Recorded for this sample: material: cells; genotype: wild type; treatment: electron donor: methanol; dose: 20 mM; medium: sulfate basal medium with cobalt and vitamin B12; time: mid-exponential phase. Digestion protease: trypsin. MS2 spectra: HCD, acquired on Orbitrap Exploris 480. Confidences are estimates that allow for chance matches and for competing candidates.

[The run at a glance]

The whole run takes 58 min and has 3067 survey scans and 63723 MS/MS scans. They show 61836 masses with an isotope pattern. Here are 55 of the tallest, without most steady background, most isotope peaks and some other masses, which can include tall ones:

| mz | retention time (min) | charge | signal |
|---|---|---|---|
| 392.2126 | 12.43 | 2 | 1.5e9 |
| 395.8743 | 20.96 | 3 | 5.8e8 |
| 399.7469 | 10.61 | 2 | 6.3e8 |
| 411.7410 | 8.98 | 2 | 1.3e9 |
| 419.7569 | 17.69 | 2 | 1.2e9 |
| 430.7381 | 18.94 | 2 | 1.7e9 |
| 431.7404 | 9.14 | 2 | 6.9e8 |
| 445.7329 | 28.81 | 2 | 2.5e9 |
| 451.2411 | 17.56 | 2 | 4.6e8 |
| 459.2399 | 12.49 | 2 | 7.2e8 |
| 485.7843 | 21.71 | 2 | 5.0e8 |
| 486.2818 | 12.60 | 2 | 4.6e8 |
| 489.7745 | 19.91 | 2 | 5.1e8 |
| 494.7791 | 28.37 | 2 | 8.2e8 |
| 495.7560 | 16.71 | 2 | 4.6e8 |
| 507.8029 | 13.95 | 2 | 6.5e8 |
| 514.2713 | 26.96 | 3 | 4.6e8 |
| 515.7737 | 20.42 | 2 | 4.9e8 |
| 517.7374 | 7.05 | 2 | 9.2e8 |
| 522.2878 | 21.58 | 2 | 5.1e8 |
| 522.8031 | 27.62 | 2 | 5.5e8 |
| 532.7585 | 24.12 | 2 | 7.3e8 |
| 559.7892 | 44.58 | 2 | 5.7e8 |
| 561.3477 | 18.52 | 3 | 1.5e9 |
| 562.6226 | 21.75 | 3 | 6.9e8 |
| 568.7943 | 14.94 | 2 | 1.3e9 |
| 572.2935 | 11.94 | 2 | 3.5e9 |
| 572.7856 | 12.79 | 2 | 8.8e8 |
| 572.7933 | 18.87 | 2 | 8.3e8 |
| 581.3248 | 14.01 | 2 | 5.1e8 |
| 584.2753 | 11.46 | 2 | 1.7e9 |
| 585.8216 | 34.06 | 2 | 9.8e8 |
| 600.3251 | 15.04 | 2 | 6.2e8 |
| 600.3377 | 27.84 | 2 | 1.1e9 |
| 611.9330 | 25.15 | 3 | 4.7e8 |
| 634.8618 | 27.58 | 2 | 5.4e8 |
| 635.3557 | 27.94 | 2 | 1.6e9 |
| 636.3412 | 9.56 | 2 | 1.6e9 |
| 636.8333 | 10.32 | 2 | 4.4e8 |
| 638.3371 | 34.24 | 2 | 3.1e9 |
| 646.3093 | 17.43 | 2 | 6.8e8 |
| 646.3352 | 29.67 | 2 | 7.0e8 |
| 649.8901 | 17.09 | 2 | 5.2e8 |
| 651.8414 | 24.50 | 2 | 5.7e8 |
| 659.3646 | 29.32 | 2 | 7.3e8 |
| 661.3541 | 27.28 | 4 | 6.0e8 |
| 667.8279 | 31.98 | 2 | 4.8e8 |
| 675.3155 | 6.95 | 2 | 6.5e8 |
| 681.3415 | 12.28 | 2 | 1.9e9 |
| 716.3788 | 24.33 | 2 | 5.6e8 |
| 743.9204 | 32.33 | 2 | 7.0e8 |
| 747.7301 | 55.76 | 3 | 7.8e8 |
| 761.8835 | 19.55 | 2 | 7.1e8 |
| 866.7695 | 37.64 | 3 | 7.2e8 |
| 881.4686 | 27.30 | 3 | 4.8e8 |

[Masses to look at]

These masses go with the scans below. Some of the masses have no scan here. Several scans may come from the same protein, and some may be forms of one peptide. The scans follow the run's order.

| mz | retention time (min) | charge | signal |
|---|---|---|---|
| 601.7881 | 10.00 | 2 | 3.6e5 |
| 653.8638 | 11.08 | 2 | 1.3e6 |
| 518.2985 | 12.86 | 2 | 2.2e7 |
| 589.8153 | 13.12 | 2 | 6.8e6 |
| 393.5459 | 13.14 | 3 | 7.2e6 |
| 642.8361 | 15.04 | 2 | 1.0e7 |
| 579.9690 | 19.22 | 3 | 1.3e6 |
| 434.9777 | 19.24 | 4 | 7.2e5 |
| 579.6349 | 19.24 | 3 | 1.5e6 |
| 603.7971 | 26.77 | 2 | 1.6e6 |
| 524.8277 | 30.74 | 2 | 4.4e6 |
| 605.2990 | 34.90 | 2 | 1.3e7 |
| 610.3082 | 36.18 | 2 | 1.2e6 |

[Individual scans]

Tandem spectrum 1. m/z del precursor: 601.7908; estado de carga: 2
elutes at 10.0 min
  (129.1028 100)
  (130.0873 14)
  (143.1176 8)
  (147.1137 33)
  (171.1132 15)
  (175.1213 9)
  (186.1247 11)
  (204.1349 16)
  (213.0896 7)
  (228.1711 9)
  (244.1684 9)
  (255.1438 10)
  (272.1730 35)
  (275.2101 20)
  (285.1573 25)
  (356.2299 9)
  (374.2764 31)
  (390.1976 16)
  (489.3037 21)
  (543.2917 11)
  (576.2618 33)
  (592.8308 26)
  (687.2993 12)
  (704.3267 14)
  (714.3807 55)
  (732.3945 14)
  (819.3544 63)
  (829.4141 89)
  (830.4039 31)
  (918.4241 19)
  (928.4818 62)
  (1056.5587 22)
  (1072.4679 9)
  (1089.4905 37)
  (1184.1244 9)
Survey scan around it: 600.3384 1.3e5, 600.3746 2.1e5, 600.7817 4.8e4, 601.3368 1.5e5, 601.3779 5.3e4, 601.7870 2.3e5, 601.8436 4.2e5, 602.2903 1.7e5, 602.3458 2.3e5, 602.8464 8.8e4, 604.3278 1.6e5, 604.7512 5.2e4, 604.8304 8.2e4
Marked peaks:
147.1137 y1+ +K
204.1349 y2+ +G
390.1976 y4+ +GE
576.2618 y6+ +GE
704.3267 y7+ +Q
819.3544 y8+ +D
918.4241 y9+ +V
1089.4905 y11+ +GN
171.1132 b2+ +IG
285.1573 b3+ +N
129.1028 y1-H2O+
130.0873 y1-NH3+
186.1247 y2-H2O+
687.2993 y7-NH3+
1072.4679 y11-NH3+
143.1176 a2+
What it could be:
- IGNVDQGEGEGK (99%)

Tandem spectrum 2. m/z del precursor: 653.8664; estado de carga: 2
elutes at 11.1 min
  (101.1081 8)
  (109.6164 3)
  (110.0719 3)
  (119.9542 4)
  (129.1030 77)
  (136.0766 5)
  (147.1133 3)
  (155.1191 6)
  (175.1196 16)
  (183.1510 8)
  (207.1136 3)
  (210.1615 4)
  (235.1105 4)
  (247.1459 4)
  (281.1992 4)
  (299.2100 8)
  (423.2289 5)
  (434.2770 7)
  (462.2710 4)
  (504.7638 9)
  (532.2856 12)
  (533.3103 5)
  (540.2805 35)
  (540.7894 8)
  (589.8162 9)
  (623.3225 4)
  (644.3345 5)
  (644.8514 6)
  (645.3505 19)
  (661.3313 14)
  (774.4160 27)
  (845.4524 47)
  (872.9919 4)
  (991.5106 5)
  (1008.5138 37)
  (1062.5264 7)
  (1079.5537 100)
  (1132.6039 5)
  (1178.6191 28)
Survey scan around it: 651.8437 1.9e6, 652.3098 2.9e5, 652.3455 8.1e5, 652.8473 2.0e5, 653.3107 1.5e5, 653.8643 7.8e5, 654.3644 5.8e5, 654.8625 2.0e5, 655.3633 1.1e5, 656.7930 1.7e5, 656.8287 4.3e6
Marked peaks:
175.1196 y1+ +R
532.2856 y4+ +NKD
661.3313 y5+ +E
774.4160 y6+ +L
845.4524 y7+ +A
423.2289 y7++
1008.5138 y8+ +Y
504.7638 y8++
1079.5537 y9+ +A
540.2805 y9++
1178.6191 y10+ +V
589.8162 y10++
299.2100 b3+ +KVA
462.2710 b4+ +Y
533.3103 b5+ +A
1132.6039 b10+
1062.5264 y9-NH3+
210.1615 b2-H2O+
281.1992 b3-H2O+
101.1081 a1+
434.2770 a4+
644.8514 precursor-H2O++
645.3505 precursor-NH3++
207.1136 int. AY-CO
235.1105 int. AY
136.0766 Imm-Y
What it could be:
- KVAYALENKDR (99%)

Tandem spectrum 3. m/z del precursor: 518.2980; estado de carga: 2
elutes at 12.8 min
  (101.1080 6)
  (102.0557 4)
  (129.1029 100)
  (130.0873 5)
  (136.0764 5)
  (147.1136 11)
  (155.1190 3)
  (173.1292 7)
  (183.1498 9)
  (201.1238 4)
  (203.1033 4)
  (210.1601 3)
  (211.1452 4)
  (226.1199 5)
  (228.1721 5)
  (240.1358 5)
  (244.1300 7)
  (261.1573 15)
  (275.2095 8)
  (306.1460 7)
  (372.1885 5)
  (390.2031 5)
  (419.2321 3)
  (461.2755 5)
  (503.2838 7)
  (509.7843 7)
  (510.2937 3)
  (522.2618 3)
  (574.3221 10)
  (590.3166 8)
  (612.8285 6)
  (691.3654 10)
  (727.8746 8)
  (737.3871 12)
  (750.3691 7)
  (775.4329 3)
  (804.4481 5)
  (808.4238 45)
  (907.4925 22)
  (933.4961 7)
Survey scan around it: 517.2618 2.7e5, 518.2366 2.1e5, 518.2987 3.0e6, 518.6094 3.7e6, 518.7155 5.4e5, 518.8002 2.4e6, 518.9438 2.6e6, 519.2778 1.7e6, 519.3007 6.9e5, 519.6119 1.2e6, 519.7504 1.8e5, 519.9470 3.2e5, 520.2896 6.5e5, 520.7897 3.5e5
Compared with scan 2, this peptide measures about 271.14 Da lighter. Moved by the same mass: that scan's y5+ to 390.2031 (y3+ here), y6+ to 503.2838 (y4+ here), y7+ to 574.3221 (y5+ here), y8+ to 737.3871 (y6+ here), y9+ to 808.4238 (y7+ here).
Marked peaks:
147.1136 y1+ +K
261.1573 y2+ +N
390.2031 y3+ +E
503.2838 y4+ +L
574.3221 y5+ +A
737.3871 y6+ +Y
808.4238 y7+ +A
907.4925 y8+ +V
228.1721 b2+ +KV
775.4329 b7+
129.1029 y1-H2O+
130.0873 y1-NH3+
244.1300 y2-NH3+
372.1885 y3-H2O+
210.1601 b2-H2O+
211.1452 b2-NH3+
101.1080 a1+
509.7843 precursor-NH3++
306.1460 int. AYA
419.2321 int. AYAL
102.0557 Imm-E
136.0764 Imm-Y
What it could be:
- KVAYALENK (99%)
Looks chimeric with: VTEKYELTEADKK (3+), giving b2+ 201.1238, y2+ 275.2095, y4+ 461.2755, y5+ 590.3166, y6+ 691.3654, b6+ 750.3691, y7+ 804.4481, y8+ 933.4961

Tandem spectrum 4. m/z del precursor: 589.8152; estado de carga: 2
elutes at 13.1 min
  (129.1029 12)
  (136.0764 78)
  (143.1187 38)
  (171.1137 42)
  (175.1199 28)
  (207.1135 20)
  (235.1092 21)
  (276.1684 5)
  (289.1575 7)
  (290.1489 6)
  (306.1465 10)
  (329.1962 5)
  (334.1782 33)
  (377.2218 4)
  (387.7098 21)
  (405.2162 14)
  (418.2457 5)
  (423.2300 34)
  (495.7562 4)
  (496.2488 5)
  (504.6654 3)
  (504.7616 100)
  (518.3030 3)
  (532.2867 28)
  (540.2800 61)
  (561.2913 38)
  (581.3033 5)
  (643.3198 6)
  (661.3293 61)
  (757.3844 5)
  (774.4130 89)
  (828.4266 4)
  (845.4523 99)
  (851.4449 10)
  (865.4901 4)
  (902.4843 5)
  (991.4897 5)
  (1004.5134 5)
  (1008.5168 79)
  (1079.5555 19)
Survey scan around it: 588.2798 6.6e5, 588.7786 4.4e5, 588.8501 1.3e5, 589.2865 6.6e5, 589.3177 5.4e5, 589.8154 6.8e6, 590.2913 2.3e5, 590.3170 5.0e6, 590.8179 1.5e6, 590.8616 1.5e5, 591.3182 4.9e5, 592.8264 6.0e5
Against scan 2, the neutral mass is about 128.10 Da lighter. The peaks in common include scan 2's y5+, y6+, y7+, y7++, y8+, y8++, y9+ and y9++. Moved by the same mass: scan 2's b3+ to 171.1137 (b2+ here), b4+ to 334.1782 (b3+ here), b5+ to 405.2162 (b4+ here), b10+ to 1004.5134 (b9+ here).
Marked peaks:
175.1199 y1+ +R
290.1489 y2+ +D
418.2457 y3+ +K
532.2867 y4+ +N
661.3293 y5+ +E
774.4130 y6+ +L
387.7098 y6++
845.4523 y7+ +A
423.2300 y7++
1008.5168 y8+ +Y
504.7616 y8++
1079.5555 y9+ +A
540.2800 y9++
171.1137 b2+ +VA
334.1782 b3+ +Y
405.2162 b4+ +A
518.3030 b5+ +L
1004.5134 b9+
643.3198 y5-H2O+
757.3844 y6-NH3+
828.4266 y7-NH3+
991.4897 y8-NH3+
495.7562 y8-H2O++
496.2488 y8-NH3++
143.1187 a2+
377.2218 a4+
581.3033 precursor-NH3++
207.1135 int. AY-CO
235.1092 int. AY
306.1465 int. AYA
136.0764 Imm-Y
What it could be:
- VAYALENKDR (99%)

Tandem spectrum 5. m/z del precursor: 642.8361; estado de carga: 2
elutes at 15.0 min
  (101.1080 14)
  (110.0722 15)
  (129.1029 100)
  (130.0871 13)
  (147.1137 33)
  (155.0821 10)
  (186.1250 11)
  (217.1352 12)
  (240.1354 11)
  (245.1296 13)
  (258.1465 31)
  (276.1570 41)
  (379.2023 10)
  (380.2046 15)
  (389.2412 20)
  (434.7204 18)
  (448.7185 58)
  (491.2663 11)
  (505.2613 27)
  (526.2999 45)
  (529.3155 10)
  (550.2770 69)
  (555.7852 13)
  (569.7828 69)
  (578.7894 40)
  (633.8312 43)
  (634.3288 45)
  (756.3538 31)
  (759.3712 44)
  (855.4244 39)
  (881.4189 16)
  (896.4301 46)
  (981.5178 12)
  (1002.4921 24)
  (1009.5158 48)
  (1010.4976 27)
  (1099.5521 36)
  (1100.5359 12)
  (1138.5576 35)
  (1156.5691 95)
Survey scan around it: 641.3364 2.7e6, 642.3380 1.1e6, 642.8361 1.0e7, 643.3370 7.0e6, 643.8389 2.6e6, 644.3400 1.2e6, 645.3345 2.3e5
Marked peaks:
147.1137 y1+ +K
276.1570 y2+ +E
389.2412 y3+ +L
526.2999 y4+ +H
756.3538 y6+ +DD
855.4244 y7+ +V
1002.4921 y8+ +F
1099.5521 y9+ +P
550.2770 y9++
1156.5691 y10+ +G
578.7894 y10++
186.1250 b2+ +KG
529.3155 b5+ +PFV
759.3712 b7+ +DD
896.4301 b8+ +H
448.7185 b8++
1009.5158 b9+ +L
505.2613 b9++
1138.5576 b10+ +E
569.7828 b10++
129.1029 y1-H2O+
130.0871 y1-NH3+
258.1465 y2-H2O+
101.1080 a1+
981.5178 a9+
633.8312 precursor-H2O++
634.3288 precursor-NH3++
155.0821 int. GP
217.1352 int. PF-CO
245.1296 int. PF
110.0722 Imm-H
What it could be:
- KGPFVDDHLEK (99%)

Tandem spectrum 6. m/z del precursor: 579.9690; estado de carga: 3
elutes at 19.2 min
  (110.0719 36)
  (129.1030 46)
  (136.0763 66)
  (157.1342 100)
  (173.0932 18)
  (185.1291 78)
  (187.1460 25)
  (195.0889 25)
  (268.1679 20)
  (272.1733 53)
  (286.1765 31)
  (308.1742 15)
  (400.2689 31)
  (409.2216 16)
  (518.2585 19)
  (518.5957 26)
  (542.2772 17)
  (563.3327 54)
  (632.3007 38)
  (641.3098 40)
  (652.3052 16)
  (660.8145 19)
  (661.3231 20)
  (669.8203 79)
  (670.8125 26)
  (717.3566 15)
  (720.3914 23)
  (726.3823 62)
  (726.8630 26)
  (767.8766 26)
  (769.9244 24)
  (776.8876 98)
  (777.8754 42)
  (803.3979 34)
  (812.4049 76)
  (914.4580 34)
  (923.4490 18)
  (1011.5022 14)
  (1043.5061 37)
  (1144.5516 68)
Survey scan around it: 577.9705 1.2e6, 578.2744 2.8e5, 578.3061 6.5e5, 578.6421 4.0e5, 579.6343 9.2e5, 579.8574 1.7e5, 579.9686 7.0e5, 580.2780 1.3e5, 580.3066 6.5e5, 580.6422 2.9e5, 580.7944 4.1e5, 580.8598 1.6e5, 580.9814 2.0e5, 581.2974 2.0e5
Marked peaks:
272.1733 y2+ +PR
400.2689 y3+ +K
563.3327 y4+ +Y
914.4580 y7+ +GMY
1043.5061 y8+ +E
1144.5516 y9+ +T
641.3098 y10++ +H
669.8203 y11++ +G
776.8876 y13++ +TL
518.2585 y13+++
812.4049 y14++ +A
185.1291 b2+ +LA
286.1765 b3+ +T
1011.5022 b10+
632.3007 y10-H2O++
660.8145 y11-H2O++
717.3566 y12-H2O++
767.8766 y13-H2O++
803.3979 y14-H2O++
268.1679 b3-H2O+
157.1342 a2+
173.0932 int. AT
195.0889 int. GH
308.1742 int. LGH
409.2216 int. TLGH
110.0719 Imm-H
136.0763 Imm-Y
518.5957 y13+++ isotope
What it could be:
- LATLGHTEGMYYKPR picked at isotope +1 (99%)

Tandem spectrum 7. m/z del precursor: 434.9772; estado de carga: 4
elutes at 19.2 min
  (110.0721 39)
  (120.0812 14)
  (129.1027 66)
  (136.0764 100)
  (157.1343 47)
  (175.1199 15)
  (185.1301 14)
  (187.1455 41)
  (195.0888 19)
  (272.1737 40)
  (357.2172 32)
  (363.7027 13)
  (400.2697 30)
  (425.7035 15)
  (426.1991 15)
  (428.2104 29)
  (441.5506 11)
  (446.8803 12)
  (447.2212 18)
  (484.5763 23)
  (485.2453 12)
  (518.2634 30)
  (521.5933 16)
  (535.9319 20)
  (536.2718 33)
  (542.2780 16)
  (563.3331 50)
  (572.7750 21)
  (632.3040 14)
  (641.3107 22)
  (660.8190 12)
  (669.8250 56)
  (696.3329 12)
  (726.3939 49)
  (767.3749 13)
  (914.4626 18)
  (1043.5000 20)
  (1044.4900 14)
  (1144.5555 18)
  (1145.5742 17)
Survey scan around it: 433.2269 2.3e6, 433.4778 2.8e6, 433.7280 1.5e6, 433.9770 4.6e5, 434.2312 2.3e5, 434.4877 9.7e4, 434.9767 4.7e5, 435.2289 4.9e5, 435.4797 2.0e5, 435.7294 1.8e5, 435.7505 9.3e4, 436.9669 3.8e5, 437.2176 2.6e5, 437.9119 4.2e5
Marked peaks:
175.1199 y1+ +R
272.1737 y2+ +P
400.2697 y3+ +K
563.3331 y4+ +Y
726.3939 y5+ +Y
363.7027 y5++
914.4626 y7+ +GM
1043.5000 y8+ +E
1144.5555 y9+ +T
572.7750 y9++
641.3107 y10++ +H
669.8250 y11++ +G
446.8803 y11+++
484.5763 y12+++ +L
518.2634 y13+++ +T
185.1301 b2+ +LA
521.5933 b14+++
632.3040 y10-H2O++
660.8190 y11-H2O++
157.1343 a2+
195.0888 int. GH
110.0721 Imm-H
136.0764 Imm-Y
What it could be:
- LATLGHTEGMYYKPR (99%)

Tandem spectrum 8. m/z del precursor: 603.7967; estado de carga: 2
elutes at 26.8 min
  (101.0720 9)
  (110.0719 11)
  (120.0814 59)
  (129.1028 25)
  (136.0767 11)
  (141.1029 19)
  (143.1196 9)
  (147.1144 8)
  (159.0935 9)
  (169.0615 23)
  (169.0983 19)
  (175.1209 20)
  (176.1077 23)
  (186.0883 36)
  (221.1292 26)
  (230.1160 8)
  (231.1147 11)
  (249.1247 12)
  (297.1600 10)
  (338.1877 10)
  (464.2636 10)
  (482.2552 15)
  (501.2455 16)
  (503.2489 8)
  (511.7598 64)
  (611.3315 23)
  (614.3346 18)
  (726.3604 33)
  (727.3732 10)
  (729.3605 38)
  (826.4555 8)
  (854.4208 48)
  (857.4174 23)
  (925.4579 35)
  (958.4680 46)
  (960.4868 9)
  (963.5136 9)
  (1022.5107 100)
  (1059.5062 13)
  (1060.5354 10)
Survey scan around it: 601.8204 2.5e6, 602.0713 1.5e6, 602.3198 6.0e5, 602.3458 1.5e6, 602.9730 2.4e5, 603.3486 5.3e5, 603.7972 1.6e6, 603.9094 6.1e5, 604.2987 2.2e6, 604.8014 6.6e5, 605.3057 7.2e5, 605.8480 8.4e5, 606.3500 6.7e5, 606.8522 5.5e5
Marked peaks:
175.1209 y1+ +R
338.1877 y2+ +Y
501.2455 y3+ +Y
614.3346 y4+ +L
729.3605 y5+ +D
857.4174 y6+ +Q
958.4680 y7+ +T
1059.5062 y8+ +T
249.1247 b2+ +FT
231.1147 b2-H2O+
221.1292 a2+
101.0720 Imm-Q
120.0814 Imm-F
136.0767 Imm-Y
What it could be:
- FTTQDLYYR (99%)

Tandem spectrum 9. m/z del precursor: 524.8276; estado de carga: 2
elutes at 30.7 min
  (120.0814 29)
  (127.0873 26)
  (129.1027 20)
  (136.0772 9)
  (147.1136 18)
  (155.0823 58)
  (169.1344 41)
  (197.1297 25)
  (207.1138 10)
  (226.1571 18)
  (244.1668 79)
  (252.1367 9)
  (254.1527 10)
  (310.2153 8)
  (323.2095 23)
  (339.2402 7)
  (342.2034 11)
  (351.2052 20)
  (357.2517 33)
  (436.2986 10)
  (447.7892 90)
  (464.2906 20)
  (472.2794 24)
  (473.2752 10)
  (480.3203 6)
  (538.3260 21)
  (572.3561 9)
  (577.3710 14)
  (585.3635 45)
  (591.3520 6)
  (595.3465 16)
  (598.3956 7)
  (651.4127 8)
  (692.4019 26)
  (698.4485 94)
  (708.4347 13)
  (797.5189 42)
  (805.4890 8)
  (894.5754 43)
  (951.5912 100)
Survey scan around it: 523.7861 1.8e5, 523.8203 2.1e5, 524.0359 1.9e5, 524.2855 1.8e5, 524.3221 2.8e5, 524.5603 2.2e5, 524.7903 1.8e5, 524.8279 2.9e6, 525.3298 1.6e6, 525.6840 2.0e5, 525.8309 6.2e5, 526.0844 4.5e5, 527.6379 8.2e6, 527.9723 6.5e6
Marked peaks:
147.1136 y1+ +K
244.1668 y2+ +P
538.3260 b5+
595.3465 b6+ +G
708.4347 b7+ +L
805.4890 b8+ +P
129.1027 y1-H2O+
226.1571 y2-H2O+
323.2095 y3-H2O+
591.3520 y6-NH3+
What it could be:
- VVELPGLPPK (70%)

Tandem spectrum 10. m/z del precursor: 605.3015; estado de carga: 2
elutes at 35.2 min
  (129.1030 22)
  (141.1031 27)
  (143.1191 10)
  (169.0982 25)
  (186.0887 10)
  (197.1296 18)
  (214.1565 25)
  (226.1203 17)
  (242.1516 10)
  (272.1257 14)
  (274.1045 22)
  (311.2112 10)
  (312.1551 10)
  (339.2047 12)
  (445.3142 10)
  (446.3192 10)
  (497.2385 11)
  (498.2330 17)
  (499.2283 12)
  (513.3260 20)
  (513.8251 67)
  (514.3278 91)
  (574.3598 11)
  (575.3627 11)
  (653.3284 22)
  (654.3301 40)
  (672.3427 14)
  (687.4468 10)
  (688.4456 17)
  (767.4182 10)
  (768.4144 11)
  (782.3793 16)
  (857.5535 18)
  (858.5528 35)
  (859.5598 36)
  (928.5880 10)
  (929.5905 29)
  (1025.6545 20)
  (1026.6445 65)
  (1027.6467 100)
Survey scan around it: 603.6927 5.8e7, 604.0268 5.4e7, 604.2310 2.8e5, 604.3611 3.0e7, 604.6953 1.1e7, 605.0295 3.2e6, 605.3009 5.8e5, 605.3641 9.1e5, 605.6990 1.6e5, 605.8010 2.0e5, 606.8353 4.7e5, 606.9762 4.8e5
Marked peaks:
782.3793 y6+
186.0887 b2+ +AN
129.1030 y1-H2O+
What it could be:
- ANEIFDLMEK (60%)

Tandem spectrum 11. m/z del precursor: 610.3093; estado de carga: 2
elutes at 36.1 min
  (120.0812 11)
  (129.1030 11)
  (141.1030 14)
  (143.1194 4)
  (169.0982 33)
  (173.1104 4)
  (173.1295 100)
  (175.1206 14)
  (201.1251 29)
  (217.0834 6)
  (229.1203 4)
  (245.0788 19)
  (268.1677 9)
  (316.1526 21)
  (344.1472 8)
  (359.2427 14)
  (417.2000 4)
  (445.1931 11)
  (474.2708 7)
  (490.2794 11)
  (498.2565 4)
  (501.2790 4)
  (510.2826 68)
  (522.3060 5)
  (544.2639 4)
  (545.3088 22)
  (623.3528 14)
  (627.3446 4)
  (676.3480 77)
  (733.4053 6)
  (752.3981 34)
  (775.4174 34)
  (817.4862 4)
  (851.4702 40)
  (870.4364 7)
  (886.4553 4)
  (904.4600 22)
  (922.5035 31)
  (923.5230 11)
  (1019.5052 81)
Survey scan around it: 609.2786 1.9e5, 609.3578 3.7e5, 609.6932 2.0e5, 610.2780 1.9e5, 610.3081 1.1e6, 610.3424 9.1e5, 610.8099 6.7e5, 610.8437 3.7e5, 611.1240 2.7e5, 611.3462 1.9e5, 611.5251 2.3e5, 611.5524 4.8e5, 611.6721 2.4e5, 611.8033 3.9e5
Marked peaks:
175.1206 y1+ +R
359.2427 y3+ +LA
474.2708 y4+ +D
545.3088 y5+ +A
676.3480 y6+ +M
775.4174 y7+ +V
904.4600 y8+ +E
201.1251 b2+ +SL
316.1526 b3+ +D
445.1931 b4+ +E
544.2639 b5+ +V
886.4553 y8-H2O+
173.1295 a2+
417.2000 a4+
217.0834 int. DE-CO
229.1203 int. LD
245.0788 int. DE
344.1472 int. DEV
What it could be:
- SLDEVMADLAR (99%)
Looks chimeric with: SLPAVETFLSR (2+), giving y4+ 522.3060, y5+ 623.3528, y6+ 752.3981, y7+ 851.4702, y8+ 922.5035

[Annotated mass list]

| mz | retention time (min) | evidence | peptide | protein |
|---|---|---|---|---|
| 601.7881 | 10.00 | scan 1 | IGNVDQGEGEGK | DNA polymerase III subunit alpha (A0A4P6I372) |
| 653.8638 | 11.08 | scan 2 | KVAYALENKDR | rpsS |
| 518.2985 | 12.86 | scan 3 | KVAYALENK | rpsS |
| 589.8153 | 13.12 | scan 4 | VAYALENKDR | rpsS |
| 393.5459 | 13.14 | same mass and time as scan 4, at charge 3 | VAYALENKDR | rpsS |
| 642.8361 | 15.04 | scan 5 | KGPFVDDHLEK | rpsS |
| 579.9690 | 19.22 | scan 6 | LATLGHTEGMYYKPR picked at isotope +1 | DNA polymerase III subunit alpha (A0A4P6I372) |
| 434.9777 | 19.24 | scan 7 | LATLGHTEGMYYKPR | DNA polymerase III subunit alpha (A0A4P6I372) |
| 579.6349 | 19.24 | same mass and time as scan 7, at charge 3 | LATLGHTEGMYYKPR | DNA polymerase III subunit alpha (A0A4P6I372) |
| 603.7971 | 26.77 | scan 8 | FTTQDLYYR | DNA polymerase III subunit alpha (A0A4P6I372) |
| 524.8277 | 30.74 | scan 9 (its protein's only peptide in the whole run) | VVELPGLPPK (uncertain) | DUF927 domain-containing protein (A0A1M5DPB8), if the peptide is right (rests on one peptide) |
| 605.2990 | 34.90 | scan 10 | ANEIFDLMEK (uncertain) | DNA polymerase III subunit alpha (A0A4P6I372), if the peptide is right |
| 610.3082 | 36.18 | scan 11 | SLDEVMADLAR | DNA polymerase III subunit alpha (A0A4P6I372) |

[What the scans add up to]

- Scans 1, 6, 7, 8 and 11: 4 peptides of DNA polymerase III subunit alpha (C3Y92_14240, A0A4P6I372, Solidesulfovibrio carbinolicus). These scans cover residues 103-117, 235-243, 290-300 and 1045-1056 of its 1151 residues. Scan 10 may belong here too.
- Scans 2, 3, 4 and 5: 4 peptides of Small ribosomal subunit protein uS19 (rpsS, A0A4P6I3I0, Solidesulfovibrio carbinolicus). These scans cover residues 7-28 of its 93 residues.